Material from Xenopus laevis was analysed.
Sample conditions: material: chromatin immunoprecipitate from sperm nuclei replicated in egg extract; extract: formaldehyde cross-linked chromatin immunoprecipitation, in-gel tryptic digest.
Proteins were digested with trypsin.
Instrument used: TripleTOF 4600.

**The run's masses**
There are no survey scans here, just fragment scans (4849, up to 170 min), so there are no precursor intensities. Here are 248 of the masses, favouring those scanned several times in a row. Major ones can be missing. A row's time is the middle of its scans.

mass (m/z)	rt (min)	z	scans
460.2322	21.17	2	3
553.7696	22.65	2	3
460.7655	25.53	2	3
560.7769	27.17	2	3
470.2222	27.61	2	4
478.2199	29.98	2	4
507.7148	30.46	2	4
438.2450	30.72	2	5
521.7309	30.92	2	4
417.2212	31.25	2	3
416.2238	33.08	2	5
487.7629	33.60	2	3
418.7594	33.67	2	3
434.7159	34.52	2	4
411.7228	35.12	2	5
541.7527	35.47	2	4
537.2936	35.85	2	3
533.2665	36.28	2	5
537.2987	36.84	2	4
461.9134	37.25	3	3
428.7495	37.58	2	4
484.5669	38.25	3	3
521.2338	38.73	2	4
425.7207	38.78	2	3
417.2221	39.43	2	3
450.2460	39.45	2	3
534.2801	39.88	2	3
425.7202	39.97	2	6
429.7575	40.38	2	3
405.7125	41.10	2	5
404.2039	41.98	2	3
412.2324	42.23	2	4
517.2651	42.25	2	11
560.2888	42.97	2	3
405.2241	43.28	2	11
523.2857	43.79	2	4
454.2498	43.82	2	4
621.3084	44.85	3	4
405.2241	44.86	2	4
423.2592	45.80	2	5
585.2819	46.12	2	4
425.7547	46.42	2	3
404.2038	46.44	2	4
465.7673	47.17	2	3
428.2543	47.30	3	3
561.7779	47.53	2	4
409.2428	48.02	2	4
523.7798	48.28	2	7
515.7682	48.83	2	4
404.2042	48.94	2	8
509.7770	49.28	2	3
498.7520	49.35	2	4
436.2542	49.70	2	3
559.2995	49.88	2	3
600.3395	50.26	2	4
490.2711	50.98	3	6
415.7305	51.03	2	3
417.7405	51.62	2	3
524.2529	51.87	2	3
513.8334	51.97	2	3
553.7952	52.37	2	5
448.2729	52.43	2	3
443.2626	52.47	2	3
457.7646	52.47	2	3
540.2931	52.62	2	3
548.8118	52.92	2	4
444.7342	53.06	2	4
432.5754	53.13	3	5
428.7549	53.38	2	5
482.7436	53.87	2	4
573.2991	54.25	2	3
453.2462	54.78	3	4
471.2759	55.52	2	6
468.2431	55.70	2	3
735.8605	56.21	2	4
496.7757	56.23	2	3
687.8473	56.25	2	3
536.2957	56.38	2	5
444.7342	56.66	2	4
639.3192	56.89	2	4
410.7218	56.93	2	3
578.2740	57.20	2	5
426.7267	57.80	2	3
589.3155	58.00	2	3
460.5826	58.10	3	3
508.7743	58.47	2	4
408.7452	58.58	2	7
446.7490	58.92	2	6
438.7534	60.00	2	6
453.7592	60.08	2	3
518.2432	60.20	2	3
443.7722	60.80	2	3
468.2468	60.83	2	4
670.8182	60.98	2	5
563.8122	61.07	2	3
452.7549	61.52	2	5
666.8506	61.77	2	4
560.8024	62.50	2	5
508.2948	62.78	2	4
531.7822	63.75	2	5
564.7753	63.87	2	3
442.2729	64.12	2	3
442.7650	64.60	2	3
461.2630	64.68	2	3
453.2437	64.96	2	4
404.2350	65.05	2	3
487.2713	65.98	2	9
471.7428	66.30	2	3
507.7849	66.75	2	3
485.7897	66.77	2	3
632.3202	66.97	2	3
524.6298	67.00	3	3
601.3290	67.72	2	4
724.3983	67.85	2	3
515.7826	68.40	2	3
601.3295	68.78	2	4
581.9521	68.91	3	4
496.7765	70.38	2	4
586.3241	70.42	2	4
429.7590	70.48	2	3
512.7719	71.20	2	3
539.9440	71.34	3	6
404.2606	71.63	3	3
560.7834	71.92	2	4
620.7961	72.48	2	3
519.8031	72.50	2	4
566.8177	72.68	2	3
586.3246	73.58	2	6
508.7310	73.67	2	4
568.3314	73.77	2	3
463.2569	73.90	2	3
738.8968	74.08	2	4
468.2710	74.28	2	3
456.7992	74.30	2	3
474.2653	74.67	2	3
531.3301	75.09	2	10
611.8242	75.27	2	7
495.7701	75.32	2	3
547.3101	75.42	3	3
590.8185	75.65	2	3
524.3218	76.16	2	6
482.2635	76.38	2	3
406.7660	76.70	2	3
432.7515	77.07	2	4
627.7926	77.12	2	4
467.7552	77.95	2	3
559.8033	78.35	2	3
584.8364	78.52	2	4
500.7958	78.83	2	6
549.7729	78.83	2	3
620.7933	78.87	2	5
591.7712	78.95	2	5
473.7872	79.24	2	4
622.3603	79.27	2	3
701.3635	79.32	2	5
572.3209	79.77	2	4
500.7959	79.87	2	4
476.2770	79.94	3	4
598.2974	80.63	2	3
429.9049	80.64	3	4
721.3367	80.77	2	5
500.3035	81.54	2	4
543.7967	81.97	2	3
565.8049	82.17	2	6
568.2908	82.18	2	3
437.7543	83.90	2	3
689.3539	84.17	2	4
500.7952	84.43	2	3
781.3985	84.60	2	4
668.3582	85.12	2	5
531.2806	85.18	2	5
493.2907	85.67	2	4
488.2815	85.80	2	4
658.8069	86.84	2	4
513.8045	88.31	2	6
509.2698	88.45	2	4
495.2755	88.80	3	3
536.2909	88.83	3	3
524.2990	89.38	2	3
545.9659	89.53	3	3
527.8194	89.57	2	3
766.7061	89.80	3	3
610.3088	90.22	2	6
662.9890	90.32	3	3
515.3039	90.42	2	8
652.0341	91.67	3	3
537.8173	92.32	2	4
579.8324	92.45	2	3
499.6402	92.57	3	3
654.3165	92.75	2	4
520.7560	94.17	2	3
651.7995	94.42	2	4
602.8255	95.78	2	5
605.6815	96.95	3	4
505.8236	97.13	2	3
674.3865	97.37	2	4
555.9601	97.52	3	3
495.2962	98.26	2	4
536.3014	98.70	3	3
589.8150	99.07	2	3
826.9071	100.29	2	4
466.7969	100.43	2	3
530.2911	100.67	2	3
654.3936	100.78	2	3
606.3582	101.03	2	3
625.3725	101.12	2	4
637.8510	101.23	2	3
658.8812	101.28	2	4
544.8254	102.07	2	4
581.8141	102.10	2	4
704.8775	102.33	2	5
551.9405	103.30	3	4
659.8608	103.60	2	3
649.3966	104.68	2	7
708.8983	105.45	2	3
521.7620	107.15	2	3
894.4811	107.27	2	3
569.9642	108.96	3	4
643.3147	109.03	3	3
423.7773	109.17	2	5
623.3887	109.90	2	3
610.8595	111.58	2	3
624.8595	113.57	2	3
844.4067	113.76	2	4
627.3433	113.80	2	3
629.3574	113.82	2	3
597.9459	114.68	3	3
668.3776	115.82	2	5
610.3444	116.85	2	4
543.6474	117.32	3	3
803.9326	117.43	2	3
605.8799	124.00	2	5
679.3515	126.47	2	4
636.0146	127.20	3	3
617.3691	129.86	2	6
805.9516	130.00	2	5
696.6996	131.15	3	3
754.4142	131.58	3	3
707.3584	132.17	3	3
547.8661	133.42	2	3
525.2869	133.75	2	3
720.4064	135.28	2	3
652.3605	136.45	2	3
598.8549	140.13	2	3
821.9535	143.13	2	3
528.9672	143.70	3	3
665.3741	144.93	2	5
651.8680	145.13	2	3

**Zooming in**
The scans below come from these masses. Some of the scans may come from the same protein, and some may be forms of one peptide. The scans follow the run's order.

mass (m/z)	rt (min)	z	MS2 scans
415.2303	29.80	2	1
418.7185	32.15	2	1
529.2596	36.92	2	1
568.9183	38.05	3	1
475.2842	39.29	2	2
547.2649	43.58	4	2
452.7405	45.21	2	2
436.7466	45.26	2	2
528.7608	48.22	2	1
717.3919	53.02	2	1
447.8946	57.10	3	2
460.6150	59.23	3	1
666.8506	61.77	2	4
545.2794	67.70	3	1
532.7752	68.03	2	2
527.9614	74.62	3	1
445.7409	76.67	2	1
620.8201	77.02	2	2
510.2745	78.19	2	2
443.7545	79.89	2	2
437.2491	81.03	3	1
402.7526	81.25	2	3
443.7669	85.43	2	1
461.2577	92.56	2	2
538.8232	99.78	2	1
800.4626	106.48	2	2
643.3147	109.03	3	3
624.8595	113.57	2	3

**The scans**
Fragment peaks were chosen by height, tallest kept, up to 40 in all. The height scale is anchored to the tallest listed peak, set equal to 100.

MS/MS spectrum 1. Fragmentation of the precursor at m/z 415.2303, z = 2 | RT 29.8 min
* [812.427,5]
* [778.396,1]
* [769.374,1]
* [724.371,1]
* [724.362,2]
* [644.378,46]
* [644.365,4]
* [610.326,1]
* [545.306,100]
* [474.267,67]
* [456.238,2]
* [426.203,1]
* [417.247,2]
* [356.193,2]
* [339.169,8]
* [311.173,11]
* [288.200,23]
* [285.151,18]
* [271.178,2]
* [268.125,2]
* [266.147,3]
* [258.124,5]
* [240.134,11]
Match: ANVAGEIR
Chance of being right: 99%
From: Large ribosomal subunit protein uL11m (XELAEV_18022288mg, A0A974D2W4)
Peaks accounted for: b3-NH3 at 268.125; y2-NH3 at 271.178; b3 at 285.151; y2 at 288.200; b4-NH3 at 339.169; b4 at 356.193; y3 at 417.247; y4 at 474.267; y5 at 545.306; y6 at 644.378

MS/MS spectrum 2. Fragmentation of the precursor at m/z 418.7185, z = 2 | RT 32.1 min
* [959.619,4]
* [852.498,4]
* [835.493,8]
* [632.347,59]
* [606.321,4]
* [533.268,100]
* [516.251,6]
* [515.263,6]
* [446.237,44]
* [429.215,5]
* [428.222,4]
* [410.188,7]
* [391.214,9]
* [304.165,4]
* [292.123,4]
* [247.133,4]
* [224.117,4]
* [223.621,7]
Match: GFVSPSSR
Chance of being right: 90%
From: Replication timing regulatory factor 1 S homeolog (rif1.S, I6N3H5)
Peaks accounted for: y4++ at 223.621; b3 at 304.165; y4-H2O at 428.222; y4-NH3 at 429.215; y4 at 446.237; y5-H2O at 515.263; y5-NH3 at 516.251; y5 at 533.268; y6 at 632.347

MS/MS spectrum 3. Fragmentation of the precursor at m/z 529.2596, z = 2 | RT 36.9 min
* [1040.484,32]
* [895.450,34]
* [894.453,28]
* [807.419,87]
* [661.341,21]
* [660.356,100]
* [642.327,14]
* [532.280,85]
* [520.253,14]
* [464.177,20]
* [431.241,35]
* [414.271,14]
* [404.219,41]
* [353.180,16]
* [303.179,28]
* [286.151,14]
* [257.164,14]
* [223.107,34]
Match: YSFQTQQR
Chance of being right: 99%
From: Acaa2-prov protein (acaa2.L, Q7ZTL1)
Peaks accounted for: a2 at 223.107; y2-NH3 at 286.151; y2 at 303.179; y3 at 431.241; prec-H2O++ at 520.253; y6 at 807.419; y7 at 894.453

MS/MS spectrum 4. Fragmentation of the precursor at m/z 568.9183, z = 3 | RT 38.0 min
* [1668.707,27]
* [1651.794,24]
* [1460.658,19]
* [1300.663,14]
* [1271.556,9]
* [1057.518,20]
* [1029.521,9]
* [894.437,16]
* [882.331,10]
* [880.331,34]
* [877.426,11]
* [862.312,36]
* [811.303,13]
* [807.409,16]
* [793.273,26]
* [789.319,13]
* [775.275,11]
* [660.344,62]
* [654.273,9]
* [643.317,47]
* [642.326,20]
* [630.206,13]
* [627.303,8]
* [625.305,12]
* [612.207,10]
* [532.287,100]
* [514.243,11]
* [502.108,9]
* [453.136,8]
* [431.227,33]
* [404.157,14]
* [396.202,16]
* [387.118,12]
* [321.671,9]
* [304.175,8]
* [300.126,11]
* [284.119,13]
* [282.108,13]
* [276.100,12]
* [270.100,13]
Match: EDC(cam)DKYSFQTQQR
Chance of being right: 99%
From: Acaa2-prov protein (acaa2.L, Q7ZTL1)
Peaks accounted for: y5-H2O++ at 321.671; y4 at 532.287; b5-H2O at 630.206; y5-H2O at 642.326; y5-NH3 at 643.317; y5 at 660.344; b6-H2O at 793.273; y6 at 807.409; b6 at 811.303; y7-NH3 at 877.426; b7-H2O at 880.331; y7 at 894.437; y8 at 1057.518; y11 at 1460.658

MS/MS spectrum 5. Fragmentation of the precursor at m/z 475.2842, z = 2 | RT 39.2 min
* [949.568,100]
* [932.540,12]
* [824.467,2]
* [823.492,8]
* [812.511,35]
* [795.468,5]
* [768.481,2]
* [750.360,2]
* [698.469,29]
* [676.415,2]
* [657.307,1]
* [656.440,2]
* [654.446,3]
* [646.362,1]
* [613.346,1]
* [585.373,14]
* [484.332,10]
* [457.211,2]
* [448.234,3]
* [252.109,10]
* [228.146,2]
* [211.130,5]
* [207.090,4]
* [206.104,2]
Match: HNLTPLVR
Chance of being right: 99%
From: Acaa2-prov protein (acaa2.L, Q7ZTL1)
Peaks accounted for: b2 at 252.109; b4-H2O at 448.234; y4 at 484.332; y5 at 585.373; y6 at 698.469; y7-NH3 at 795.468; y7 at 812.511; prec at 949.568

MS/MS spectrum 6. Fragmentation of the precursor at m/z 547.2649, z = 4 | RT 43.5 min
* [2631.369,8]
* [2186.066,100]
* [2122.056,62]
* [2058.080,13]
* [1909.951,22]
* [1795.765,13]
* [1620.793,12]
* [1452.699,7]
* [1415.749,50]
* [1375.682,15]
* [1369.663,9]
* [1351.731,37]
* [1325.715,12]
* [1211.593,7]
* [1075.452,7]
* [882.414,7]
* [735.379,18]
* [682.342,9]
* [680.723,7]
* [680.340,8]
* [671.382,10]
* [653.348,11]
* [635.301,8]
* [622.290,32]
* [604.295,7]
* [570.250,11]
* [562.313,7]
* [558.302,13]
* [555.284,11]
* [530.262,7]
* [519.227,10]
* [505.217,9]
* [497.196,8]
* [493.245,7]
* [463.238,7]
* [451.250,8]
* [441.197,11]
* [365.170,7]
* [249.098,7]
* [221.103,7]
Match: M(ox)ELDEHPRPQTTLEQM(ox)AK
Chance of being right: 90%
From: Acaa2-prov protein (acaa2.L, Q7ZTL1)
Peaks accounted for: y4 at 493.245; y5 at 622.290; y17+++ at 680.340; y6 at 735.379; y12 at 1415.749; y16 at 1909.951

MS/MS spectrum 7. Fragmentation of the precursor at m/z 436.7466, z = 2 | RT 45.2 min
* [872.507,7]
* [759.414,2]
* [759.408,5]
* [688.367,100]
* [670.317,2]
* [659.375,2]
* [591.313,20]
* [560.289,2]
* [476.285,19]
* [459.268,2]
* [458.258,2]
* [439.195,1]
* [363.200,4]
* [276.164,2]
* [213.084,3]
Match: IAPDLSTR
Chance of being right: 99%
From: Dihydroorotate dehydrogenase (quinone), mitochondrial (LOC432093, Q6IR81)
Peaks accounted for: y2 at 276.164; y3 at 363.200; y4 at 476.285; y5 at 591.313; y6 at 688.367; y7 at 759.408

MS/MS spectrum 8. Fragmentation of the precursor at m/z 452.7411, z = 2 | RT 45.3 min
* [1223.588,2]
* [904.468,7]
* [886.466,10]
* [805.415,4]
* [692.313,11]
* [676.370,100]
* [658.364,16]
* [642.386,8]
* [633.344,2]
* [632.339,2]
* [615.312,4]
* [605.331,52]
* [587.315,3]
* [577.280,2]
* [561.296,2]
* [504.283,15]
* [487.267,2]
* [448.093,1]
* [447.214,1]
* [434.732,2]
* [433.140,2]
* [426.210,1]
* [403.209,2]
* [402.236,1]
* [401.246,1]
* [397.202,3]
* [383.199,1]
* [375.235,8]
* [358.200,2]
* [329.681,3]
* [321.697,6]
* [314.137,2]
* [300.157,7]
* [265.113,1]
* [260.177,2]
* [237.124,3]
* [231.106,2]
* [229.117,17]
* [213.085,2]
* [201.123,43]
Match: DLATETVR
Chance of being right: 95%
From: Dihydroorotate dehydrogenase (quinone), mitochondrial (LOC432093, Q6IR81)
Peaks accounted for: a2 at 201.123; b2 at 229.117; b3 at 300.157; y6-H2O++ at 329.681; y3 at 375.235; b4-H2O at 383.199; y4 at 504.283; y5-H2O at 587.315; y5 at 605.331; y6-H2O at 658.364; y6 at 676.370

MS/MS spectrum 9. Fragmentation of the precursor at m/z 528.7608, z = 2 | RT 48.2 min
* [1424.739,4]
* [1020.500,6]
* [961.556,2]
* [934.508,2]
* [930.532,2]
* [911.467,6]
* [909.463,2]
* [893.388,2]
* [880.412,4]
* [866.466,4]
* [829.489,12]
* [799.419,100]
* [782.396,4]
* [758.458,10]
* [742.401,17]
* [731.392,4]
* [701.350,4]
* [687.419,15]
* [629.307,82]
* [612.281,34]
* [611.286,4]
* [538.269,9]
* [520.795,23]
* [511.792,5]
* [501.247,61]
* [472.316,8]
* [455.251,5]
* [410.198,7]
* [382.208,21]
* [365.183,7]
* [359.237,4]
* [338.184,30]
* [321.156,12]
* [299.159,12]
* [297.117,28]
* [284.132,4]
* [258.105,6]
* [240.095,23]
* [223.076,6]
Match: EQGLQYYR
Chance of being right: 99%
From: Pyruvate dehydrogenase E1 component subunit alpha (pdha1.L, Q6DEB0)
Peaks accounted for: b2-H2O at 240.095; b2 at 258.105; b3-H2O at 297.117; y2-NH3 at 321.156; y2 at 338.184; b4-H2O at 410.198; y3 at 501.247; b5-H2O at 538.269; y4-NH3 at 612.281; y4 at 629.307; y5 at 742.401; y6-NH3 at 782.396; y6 at 799.419

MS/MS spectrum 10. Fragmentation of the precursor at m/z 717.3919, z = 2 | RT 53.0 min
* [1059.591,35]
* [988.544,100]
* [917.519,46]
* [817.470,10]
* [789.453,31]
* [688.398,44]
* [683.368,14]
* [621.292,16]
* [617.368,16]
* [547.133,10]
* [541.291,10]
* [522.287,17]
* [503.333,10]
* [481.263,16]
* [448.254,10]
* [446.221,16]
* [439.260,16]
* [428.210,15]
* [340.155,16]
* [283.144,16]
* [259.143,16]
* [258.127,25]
Match: STSVAAQTAGISAAAK
Chance of being right: 90%
From: Small ribosomal subunit protein uS11m (mrps11.L, Q5PQ33)
Peaks accounted for: b5-H2O at 428.210; b5 at 446.221; y7 at 617.368; y8 at 688.398; y9 at 789.453; y10 at 917.519; y11 at 988.544; y12 at 1059.591

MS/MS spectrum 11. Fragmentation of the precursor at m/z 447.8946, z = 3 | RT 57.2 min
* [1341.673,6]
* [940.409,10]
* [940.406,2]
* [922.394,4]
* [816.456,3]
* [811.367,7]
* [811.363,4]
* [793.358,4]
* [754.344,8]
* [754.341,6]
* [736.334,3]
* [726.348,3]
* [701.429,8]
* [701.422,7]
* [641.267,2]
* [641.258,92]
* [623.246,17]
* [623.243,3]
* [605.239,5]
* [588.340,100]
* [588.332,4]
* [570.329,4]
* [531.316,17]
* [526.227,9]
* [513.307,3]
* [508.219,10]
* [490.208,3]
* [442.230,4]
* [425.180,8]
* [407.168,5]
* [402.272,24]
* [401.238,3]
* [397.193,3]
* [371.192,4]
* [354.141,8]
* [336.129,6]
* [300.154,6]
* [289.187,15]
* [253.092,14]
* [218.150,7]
Match: DHTATDLGEIAAK
Chance of being right: 99%
From: Acaa2-prov protein (acaa2.L, Q7ZTL1)
Peaks accounted for: y2 at 218.150; b2 at 253.092; y3 at 289.187; int(LGE) at 300.154; b3-H2O at 336.129; b3 at 354.141; int(GEIA) at 371.192; y4 at 402.272; b4-H2O at 407.168; b4 at 425.180; b5-H2O at 508.219; y5-H2O at 513.307; b5 at 526.227; y5 at 531.316; y6-H2O at 570.329; y6 at 588.332; b6-H2O at 623.243; b6 at 641.258; y7 at 701.422; a7 at 726.348; b7-H2O at 736.334; b7 at 754.341; b8-H2O at 793.358; b8 at 811.363; y8 at 816.456; b9-H2O at 922.394; b9 at 940.406; prec at 1341.673

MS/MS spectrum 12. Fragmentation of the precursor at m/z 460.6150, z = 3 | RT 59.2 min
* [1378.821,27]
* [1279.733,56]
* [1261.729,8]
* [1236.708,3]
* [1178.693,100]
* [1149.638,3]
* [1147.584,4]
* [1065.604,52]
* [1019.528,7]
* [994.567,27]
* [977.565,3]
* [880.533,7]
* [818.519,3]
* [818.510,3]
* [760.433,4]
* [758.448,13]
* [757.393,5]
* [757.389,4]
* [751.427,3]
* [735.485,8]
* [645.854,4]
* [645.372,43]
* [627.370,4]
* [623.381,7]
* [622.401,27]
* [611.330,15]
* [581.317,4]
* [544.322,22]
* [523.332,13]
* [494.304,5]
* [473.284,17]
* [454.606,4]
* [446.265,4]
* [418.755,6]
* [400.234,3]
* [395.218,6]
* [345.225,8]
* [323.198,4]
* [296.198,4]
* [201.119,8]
Match: KPPTVVITAQAVR
Chance of being right: 99%
From: Vitellogenin-B2 (vtgb1.S, A0A8J0V274)
Peaks accounted for: y3 at 345.225; prec-H2O+++ at 454.606; y4 at 473.284; b5 at 523.332; y5 at 544.322; b6 at 622.401; y6 at 645.372; b7 at 735.485; y7 at 758.448; b8-H2O at 818.510

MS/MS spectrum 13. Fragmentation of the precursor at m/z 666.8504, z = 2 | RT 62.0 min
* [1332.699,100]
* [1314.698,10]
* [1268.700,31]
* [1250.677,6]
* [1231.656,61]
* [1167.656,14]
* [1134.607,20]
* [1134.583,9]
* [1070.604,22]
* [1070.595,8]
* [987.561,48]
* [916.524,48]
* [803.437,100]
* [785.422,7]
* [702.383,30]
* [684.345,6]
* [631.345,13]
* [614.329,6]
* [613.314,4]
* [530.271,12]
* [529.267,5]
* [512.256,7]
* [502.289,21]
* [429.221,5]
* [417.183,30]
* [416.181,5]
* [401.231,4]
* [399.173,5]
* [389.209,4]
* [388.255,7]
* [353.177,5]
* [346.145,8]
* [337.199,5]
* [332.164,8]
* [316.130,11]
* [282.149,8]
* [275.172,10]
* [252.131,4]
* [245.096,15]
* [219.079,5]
Match: TPM(ox)AITAENLGAK
Chance of being right: 99%
From: Acaa2-prov protein (acaa2.L, Q7ZTL1)
Peaks accounted for: int(PM(ox)) at 245.096; y3 at 275.172; b3-CH4SO at 282.149; int(M(ox)AI) at 332.164; b3 at 346.145; y4 at 388.255; b4-H2O at 399.173; int(TAEN) at 416.181; b4 at 417.183; int(PM(ox)AI) at 429.221; y5 at 502.289; b5-H2O at 512.256; b5 at 530.271; b6-H2O at 613.314; y6-NH3 at 614.329; y6 at 631.345; b7-H2O at 684.345; y7 at 702.383; y8-H2O at 785.422; y8 at 803.437; y9 at 916.524; y10 at 987.561; y11-CH4SO at 1070.595; y11 at 1134.583; y12 at 1231.656; prec at 1332.699

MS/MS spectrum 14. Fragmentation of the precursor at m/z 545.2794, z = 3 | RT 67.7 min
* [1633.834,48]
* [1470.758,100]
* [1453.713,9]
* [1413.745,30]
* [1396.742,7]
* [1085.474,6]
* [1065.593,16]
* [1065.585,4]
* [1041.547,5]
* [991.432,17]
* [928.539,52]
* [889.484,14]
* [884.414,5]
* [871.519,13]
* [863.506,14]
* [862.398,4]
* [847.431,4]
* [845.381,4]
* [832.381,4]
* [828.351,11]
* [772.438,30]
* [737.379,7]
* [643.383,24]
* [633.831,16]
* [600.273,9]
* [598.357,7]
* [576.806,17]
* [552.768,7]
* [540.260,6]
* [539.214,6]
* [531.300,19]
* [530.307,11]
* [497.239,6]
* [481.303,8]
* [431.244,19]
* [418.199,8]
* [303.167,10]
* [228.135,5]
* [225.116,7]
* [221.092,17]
Match: YGFNSHGVEIVQQR
Chance of being right: 99%
From: Dihydroorotate dehydrogenase (quinone), mitochondrial (LOC432093, Q6IR81)
Peaks accounted for: b2 at 221.092; int(VQ) at 228.135; y3 at 431.244; y4 at 530.307; b10++ at 552.768; y10++ at 576.806; y11++ at 633.831; y5 at 643.383; y6 at 772.438; b8 at 862.398; y7 at 871.519; y8 at 928.539; b9 at 991.432; y9 at 1065.585; y12 at 1413.745; y13-NH3 at 1453.713; y13 at 1470.758

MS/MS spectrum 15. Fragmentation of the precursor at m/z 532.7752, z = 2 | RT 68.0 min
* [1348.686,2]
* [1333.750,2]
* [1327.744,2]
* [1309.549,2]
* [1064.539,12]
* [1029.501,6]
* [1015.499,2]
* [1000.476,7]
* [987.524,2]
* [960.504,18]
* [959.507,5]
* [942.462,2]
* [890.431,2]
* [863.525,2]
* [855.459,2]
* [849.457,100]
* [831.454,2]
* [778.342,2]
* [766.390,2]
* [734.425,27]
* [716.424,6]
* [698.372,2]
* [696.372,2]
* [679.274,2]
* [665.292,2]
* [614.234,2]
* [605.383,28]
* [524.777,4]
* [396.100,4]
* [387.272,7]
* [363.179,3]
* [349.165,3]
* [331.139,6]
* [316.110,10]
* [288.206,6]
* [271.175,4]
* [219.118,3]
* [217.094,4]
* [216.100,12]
Match: SQDEAFVIR
Chance of being right: 99%
From: Large ribosomal subunit protein uL11m (XELAEV_18022288mg, A0A974D2W4)
Peaks accounted for: b2 at 216.100; y2-NH3 at 271.175; y2 at 288.206; y3 at 387.272; y5 at 605.383; y6-H2O at 716.424; y6 at 734.425; y7 at 849.457; b8 at 890.431; y8-H2O at 959.507; prec at 1064.539

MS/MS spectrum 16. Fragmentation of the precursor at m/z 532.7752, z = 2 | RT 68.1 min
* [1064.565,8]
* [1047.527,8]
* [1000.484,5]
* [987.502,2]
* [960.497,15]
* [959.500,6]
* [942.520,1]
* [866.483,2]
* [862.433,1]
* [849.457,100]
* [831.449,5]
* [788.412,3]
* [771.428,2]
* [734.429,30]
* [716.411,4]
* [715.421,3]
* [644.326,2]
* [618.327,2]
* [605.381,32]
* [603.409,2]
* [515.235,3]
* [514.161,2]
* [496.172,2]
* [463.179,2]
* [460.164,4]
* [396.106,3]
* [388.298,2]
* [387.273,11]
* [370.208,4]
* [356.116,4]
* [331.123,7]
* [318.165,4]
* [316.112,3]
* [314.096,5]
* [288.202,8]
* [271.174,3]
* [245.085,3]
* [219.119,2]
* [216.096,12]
The same precursor as scan 15 and at about the same time. Recurring here: scan 15's b2, y2, y3, y5, y6 and y7.
Match: SQDEAFVIR
Chance of being right: 99%
From: Large ribosomal subunit protein uL11m (XELAEV_18022288mg, A0A974D2W4)
Peaks accounted for: b2 at 216.096; y2-NH3 at 271.174; y2 at 288.202; b3-NH3 at 314.096; int(DEA) at 316.112; b3 at 331.123; y3 at 387.273; b4 at 460.164; y5 at 605.381; y6-H2O at 716.411; y6 at 734.429; y7-H2O at 831.449; y7 at 849.457; y8-H2O at 959.500; y8-NH3 at 960.497

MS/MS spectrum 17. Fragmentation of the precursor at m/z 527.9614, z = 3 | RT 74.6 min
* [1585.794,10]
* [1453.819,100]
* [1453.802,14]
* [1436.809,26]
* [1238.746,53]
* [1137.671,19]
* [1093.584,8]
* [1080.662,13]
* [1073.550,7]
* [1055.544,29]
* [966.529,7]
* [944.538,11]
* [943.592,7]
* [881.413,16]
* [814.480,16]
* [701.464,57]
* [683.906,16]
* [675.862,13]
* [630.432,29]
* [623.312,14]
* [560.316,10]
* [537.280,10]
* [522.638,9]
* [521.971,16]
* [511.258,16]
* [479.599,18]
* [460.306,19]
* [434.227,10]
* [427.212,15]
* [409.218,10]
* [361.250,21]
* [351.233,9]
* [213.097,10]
Match: GASQTGHEIAGIVTLK
Chance of being right: 90%
From: Large ribosomal subunit protein uL11m (XELAEV_18022288mg, A0A974D2W4)
Peaks accounted for: y7++ at 351.233; y3 at 361.250; y4 at 460.306; y6 at 630.432; y13++ at 683.906; y7 at 701.464; b9 at 881.413; y9 at 943.592; y10 at 1080.662; y11 at 1137.671; y14-NH3 at 1436.809; y14 at 1453.802

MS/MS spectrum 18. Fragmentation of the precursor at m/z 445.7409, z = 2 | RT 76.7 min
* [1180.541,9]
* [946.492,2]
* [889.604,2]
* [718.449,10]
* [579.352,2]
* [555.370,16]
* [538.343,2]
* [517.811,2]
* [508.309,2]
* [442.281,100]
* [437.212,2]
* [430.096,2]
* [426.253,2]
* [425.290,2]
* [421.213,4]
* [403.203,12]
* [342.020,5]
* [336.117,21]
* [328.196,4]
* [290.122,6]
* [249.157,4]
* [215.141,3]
Match: GDYIPGLR
Chance of being right: 90%
From: Pyruvate dehydrogenase E1 component subunit alpha (pdha1.L, Q6DEB0)
Peaks accounted for: y3-NH3 at 328.196; b3 at 336.117; y4 at 442.281; y5-NH3 at 538.343; y5 at 555.370

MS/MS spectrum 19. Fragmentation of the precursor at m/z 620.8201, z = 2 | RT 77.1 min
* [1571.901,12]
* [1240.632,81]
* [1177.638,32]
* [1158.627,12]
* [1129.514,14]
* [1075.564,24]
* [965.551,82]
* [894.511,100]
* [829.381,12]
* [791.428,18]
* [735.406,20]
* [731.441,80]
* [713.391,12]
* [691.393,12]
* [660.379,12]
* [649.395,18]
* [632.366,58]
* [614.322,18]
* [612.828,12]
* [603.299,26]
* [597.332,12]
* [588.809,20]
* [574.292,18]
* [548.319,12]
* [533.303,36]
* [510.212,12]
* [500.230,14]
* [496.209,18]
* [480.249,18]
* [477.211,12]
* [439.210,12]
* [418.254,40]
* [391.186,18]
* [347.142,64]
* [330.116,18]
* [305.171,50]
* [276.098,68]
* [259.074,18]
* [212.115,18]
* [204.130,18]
Match: M(ox)QAYVVDITGK
Chance of being right: 99%
From: Vitellogenin-B2 (vtgb1.S, A0A8J0V274)
Peaks accounted for: b2-NH3 at 259.074; b2 at 276.098; b3-NH3 at 330.116; b3 at 347.142; b4 at 510.212; y5 at 533.303; y6 at 632.366; y7 at 731.441; y8 at 894.511; y9 at 965.551; y10-H2O at 1075.564

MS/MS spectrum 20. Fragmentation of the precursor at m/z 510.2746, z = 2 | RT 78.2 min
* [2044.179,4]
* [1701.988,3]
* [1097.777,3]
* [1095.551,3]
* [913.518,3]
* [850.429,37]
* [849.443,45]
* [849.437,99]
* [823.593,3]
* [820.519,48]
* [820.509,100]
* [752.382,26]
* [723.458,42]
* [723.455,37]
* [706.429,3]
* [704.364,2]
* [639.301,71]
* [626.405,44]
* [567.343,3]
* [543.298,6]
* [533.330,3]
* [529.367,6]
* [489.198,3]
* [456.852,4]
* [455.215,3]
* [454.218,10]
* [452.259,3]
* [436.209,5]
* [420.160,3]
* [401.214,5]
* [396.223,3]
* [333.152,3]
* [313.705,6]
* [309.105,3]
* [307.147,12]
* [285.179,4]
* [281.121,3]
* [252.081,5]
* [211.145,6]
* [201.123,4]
Match: GIPIGQFC(cam)K
Chance of being right: 99%
From: Large ribosomal subunit protein uL11m (XELAEV_18022288mg, A0A974D2W4)
Peaks accounted for: y2 at 307.147; y3 at 454.218; int(PIGQF) at 543.298; y5 at 639.301; y6 at 752.382; y7 at 849.437

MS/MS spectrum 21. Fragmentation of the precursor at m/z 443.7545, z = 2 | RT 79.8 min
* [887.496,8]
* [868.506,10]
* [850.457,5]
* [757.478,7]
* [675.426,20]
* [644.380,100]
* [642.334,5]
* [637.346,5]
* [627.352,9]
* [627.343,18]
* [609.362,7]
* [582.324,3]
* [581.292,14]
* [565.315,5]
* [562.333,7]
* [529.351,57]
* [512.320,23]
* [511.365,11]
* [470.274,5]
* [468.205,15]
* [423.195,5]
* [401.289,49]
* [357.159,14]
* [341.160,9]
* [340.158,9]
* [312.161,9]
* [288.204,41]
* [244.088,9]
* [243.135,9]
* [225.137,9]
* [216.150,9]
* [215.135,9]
Match: ELDQLLR
Chance of being right: 80%
From: Dihydroorotate dehydrogenase (quinone), mitochondrial (LOC432093, Q6IR81), if the peptide is right
Peaks accounted for: b2 at 243.135; y2 at 288.204; y3 at 401.289; b4-H2O at 468.205; y4-NH3 at 512.320; y4 at 529.351; b5-H2O at 581.292; y5-NH3 at 627.343; y5 at 644.380

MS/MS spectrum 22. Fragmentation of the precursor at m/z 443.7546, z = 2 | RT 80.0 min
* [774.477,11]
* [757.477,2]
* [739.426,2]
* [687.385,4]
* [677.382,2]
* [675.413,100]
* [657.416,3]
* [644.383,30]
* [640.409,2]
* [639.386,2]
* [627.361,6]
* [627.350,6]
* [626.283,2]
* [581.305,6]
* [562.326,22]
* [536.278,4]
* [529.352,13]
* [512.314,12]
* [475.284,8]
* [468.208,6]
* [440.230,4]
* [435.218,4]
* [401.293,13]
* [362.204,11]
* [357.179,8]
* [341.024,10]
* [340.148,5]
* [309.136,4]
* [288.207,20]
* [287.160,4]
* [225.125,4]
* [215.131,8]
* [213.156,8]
Match: ELDQLLR
Chance of being right: 90%
From: Dihydroorotate dehydrogenase (quinone), mitochondrial (LOC432093, Q6IR81)
Peaks accounted for: b2-H2O at 225.125; y2 at 288.207; b3-H2O at 340.148; int(LDQ) at 357.179; y3 at 401.293; b4-H2O at 468.208; y4-NH3 at 512.314; y4 at 529.352; y5-NH3 at 627.350; y5 at 644.383

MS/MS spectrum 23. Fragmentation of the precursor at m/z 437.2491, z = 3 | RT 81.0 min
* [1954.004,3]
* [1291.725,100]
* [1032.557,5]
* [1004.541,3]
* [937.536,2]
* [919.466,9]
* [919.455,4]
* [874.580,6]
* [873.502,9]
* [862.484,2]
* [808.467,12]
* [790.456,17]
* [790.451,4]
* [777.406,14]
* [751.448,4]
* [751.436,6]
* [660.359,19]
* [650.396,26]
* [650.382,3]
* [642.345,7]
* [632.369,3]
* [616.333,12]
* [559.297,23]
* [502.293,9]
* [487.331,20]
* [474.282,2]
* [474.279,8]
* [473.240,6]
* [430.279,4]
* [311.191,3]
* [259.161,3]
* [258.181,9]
Match: RTPFGTYGGLLK
Chance of being right: 90%
From: Acaa2-prov protein (acaa2.L, Q7ZTL1)
Peaks accounted for: y5 at 487.331; b5 at 559.297; b6-H2O at 642.345; y6 at 650.382; b6 at 660.359; y7 at 751.436; y8-H2O at 790.451; y8 at 808.467; b9-H2O at 919.455; y9-H2O at 937.536

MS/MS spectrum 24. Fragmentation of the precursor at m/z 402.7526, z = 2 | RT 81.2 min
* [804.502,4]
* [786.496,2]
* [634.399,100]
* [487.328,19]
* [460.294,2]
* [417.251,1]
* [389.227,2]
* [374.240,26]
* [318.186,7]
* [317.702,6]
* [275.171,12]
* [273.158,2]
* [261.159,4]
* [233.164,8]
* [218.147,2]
Match: GIFIVGAK
Chance of being right: 90%
From: Acaa2-prov protein (acaa2.L, Q7ZTL1)
Peaks accounted for: y2 at 218.147; int(IF-CO) at 233.164; int(IF) at 261.159; y3 at 275.171; y6++ at 317.702; b3 at 318.186; y4 at 374.240; int(FIVG) at 417.251; y5 at 487.328; y6 at 634.399; prec at 804.502

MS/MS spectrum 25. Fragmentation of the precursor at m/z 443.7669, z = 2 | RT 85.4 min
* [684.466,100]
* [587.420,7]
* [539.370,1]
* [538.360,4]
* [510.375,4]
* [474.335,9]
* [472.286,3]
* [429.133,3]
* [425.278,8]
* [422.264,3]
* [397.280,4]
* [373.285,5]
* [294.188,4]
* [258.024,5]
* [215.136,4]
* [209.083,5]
Match: SDPITLLK
Chance of being right: 99%
From: Pyruvate dehydrogenase E1 component subunit alpha (pdha1.L, Q6DEB0)
Peaks accounted for: y3 at 373.285; int(PITL) at 425.278; y4 at 474.335; int(PITLL) at 538.360; y5 at 587.420; y6 at 684.466

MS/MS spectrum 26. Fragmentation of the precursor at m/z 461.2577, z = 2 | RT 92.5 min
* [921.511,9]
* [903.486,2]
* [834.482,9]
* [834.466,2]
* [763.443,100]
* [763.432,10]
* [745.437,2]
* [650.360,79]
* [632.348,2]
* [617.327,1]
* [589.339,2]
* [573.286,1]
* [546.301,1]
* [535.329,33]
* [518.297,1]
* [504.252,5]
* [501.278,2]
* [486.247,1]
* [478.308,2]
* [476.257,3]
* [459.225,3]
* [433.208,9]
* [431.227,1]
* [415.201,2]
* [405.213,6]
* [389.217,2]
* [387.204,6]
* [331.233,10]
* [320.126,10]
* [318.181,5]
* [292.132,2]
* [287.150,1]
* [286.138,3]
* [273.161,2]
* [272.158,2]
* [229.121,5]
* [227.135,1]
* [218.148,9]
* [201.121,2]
Match: ASLDPKYK
Chance of being right: 40%
From: a variant or close relative of Pyruvate dehydrogenase E1 component subunit alpha (pdha1.L, Q6DEB0), if the peptide is right
Peaks accounted for: b3 at 272.158; int(PKY) at 389.217; y4-NH3 at 518.297; y4 at 535.329; y5-H2O at 632.348; y5 at 650.360; y6-H2O at 745.437; y6 at 763.432

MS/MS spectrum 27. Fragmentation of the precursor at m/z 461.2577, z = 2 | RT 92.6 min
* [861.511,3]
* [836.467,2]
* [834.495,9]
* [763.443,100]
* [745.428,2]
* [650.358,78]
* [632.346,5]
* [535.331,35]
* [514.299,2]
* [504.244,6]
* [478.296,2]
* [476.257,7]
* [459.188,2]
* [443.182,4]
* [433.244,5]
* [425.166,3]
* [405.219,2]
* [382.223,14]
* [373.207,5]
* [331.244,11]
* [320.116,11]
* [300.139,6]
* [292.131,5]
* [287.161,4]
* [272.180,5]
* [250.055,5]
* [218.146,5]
Match: ASLDPKYK
Chance of being right: 60%
From: a variant or close relative of Pyruvate dehydrogenase E1 component subunit alpha (pdha1.L, Q6DEB0), if the peptide is right
Peaks accounted for: y6++ at 382.223; int(DPKY) at 504.244; y4 at 535.331; y5-H2O at 632.346; y5 at 650.358; y6-H2O at 745.428; y6 at 763.443

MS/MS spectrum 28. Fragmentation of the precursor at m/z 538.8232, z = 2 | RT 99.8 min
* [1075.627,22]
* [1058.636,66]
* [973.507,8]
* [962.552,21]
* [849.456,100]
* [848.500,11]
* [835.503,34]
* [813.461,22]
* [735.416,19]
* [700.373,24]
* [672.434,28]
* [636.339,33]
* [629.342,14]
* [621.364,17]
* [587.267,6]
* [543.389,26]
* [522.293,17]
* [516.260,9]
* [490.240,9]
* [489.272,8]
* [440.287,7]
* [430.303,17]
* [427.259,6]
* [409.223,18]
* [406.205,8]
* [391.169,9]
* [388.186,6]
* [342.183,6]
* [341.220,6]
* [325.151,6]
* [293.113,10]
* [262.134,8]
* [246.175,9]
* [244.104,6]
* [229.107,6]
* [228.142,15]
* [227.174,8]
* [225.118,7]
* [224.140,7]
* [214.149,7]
Match: QLYEIALVK
Chance of being right: 95%
From: Large ribosomal subunit protein uL11m (XELAEV_18022288mg, A0A974D2W4)
Peaks accounted for: b2-H2O at 224.140; b3-NH3 at 388.186; int(EIAL) at 427.259; y4 at 430.303; y5 at 543.389; y6 at 672.434; b6-H2O at 700.373; b7-H2O at 813.461; y7 at 835.503

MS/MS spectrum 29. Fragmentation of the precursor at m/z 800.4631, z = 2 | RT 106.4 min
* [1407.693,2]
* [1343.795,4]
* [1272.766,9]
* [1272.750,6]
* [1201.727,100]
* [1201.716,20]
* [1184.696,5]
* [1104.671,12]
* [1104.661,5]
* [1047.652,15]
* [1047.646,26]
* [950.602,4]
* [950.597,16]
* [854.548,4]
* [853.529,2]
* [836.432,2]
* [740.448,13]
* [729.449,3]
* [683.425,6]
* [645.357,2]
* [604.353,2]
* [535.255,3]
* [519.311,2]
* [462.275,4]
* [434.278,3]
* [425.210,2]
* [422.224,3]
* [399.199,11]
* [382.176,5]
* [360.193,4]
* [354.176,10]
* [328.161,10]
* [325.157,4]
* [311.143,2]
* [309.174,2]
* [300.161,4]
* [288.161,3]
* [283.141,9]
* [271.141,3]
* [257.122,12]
Match: AGQAAPGPPLGPILGQR
Chance of being right: 99%
From: Large ribosomal subunit protein uL11m (XELAEV_18022288mg, A0A974D2W4)
Peaks accounted for: b3 at 257.122; int(QAA) at 271.141; b4-NH3 at 311.143; b4 at 328.161; y3 at 360.193; b5-NH3 at 382.176; b5 at 399.199; int(PGPPL) at 462.275; b7-H2O at 535.255; y6 at 683.425; y7 at 740.448; y8 at 853.529; y9 at 950.597; y10 at 1047.646; y11 at 1104.661; y12-NH3 at 1184.696; y12 at 1201.716; y13 at 1272.750; y14 at 1343.795

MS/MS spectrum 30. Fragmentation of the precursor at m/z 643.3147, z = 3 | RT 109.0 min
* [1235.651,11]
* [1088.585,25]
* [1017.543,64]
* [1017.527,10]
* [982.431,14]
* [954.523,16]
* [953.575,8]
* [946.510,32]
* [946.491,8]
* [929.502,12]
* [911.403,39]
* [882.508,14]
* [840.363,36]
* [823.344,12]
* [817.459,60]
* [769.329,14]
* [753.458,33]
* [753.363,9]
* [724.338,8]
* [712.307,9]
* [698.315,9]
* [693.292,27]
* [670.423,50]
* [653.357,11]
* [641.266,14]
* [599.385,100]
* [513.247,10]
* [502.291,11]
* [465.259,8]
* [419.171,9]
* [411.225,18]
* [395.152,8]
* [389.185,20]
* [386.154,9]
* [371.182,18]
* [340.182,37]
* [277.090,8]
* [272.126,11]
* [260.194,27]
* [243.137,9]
Match: AAQDSGYFAAEM(ox)APIELK
Chance of being right: 90%
From: Acaa2-prov protein (acaa2.L, Q7ZTL1)
Peaks accounted for: int(IE) at 243.137; int(AAE) at 272.126; int(EM(ox)) at 277.090; y5 at 599.385; y6 at 670.423; b7 at 693.292; y7-CH4SO at 753.458; y7 at 817.459; b8-NH3 at 823.344; b8 at 840.363; y8-CH4SO at 882.508; b9 at 911.403; y8 at 946.510; b10 at 982.431; y9 at 1017.543; y10 at 1088.585; y11 at 1235.651

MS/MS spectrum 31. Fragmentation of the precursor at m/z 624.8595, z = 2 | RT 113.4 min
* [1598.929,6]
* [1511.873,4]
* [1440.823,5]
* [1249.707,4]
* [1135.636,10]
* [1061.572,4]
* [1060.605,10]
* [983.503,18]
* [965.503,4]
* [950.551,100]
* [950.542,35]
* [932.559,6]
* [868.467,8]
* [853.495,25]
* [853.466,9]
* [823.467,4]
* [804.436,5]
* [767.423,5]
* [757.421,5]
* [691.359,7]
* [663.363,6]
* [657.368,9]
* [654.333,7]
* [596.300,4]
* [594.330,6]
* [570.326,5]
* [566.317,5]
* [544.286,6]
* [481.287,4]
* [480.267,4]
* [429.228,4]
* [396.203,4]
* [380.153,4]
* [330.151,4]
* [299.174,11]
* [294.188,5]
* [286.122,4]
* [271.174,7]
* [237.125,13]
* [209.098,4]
Match: IGQPPVSYFLK
Chance of being right: 99%
From: Large ribosomal subunit protein uL11m (XELAEV_18022288mg, A0A974D2W4)
Peaks accounted for: a3 at 271.174; b3 at 299.174; y4 at 570.326; y5 at 657.368; y7 at 853.495; y8 at 950.542; y9-H2O at 1060.605; y9-NH3 at 1061.572; y10 at 1135.636

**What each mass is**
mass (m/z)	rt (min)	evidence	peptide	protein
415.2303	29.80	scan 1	ANVAGEIR	Large ribosomal subunit protein uL11m (A0A974D2W4)
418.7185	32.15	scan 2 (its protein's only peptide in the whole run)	GFVSPSSR	rif1.S (rests on one peptide)
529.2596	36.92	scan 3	YSFQTQQR	acaa2.L
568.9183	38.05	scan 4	EDC(cam)DKYSFQTQQR	acaa2.L
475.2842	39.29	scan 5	HNLTPLVR	acaa2.L
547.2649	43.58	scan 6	M(ox)ELDEHPRPQTTLEQM(ox)AK	acaa2.L
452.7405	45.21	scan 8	DLATETVR	Dihydroorotate dehydrogenase (quinone), mitochondrial (Q6IR81)
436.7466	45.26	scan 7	IAPDLSTR	Dihydroorotate dehydrogenase (quinone), mitochondrial (Q6IR81)
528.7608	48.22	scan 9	EQGLQYYR	pdha1.L
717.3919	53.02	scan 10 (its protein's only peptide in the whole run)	STSVAAQTAGISAAAK	mrps11.L (rests on one peptide)
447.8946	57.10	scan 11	DHTATDLGEIAAK	acaa2.L
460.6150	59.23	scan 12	KPPTVVITAQAVR	vtgb1.S
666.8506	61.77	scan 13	TPM(ox)AITAENLGAK	acaa2.L
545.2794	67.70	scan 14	YGFNSHGVEIVQQR	Dihydroorotate dehydrogenase (quinone), mitochondrial (Q6IR81)
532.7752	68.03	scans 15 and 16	SQDEAFVIR	Large ribosomal subunit protein uL11m (A0A974D2W4)
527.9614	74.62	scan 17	GASQTGHEIAGIVTLK	Large ribosomal subunit protein uL11m (A0A974D2W4)
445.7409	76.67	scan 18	GDYIPGLR	pdha1.L
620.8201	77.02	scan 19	M(ox)QAYVVDITGK	vtgb1.S
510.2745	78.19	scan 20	GIPIGQFC(cam)K	Large ribosomal subunit protein uL11m (A0A974D2W4)
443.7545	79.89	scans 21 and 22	ELDQLLR	Dihydroorotate dehydrogenase (quinone), mitochondrial (Q6IR81)
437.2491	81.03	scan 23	RTPFGTYGGLLK	acaa2.L
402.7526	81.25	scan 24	GIFIVGAK	acaa2.L
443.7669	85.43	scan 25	SDPITLLK	pdha1.L
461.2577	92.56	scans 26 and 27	ASLDPKYK (uncertain)	a variant or close relative of pdha1.L, if the peptide is right
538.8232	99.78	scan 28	QLYEIALVK	Large ribosomal subunit protein uL11m (A0A974D2W4)
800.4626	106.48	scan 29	AGQAAPGPPLGPILGQR	Large ribosomal subunit protein uL11m (A0A974D2W4)
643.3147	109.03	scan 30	AAQDSGYFAAEM(ox)APIELK	acaa2.L
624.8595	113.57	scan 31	IGQPPVSYFLK	Large ribosomal subunit protein uL11m (A0A974D2W4)

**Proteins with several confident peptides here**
- Scans 1, 15, 16, 17, 20, 28, 29 and 31: 7 peptides of Large ribosomal subunit protein uL11m (XELAEV_18022288mg, A0A974D2W4). These scans cover residues 14-21, 26-51, 82-92 and 100-133 of its 192 residues.
- Scans 3, 4, 5, 6, 11, 13, 23, 24 and 30: 9 peptides of Acaa2-prov protein (acaa2.L, Q7ZTL1). These scans cover residues 6-38, 159-171, 177-189, 192-209, 217-234 and 271-278 of its 397 residues.
- Scans 7, 8, 14 and 22: 4 peptides of Dihydroorotate dehydrogenase (quinone), mitochondrial (LOC432093, Q6IR81). These scans cover residues 148-161, 257-264, 312-319 and 374-380 of its 406 residues. Scan 21 may belong here too.
- Scans 9, 18 and 25: 3 peptides of Pyruvate dehydrogenase E1 component subunit alpha (pdha1.L, Q6DEB0). These scans cover residues 69-76, 256-263 and 324-331 of its 400 residues. Scans 26 and 27 may belong here too.
- Scans 12 and 19: 2 peptides of Vitellogenin-B2 (vtgb1.S, A0A8J0V274). These scans cover residues 1327-1339 and 1361-1371 of its 1800 residues.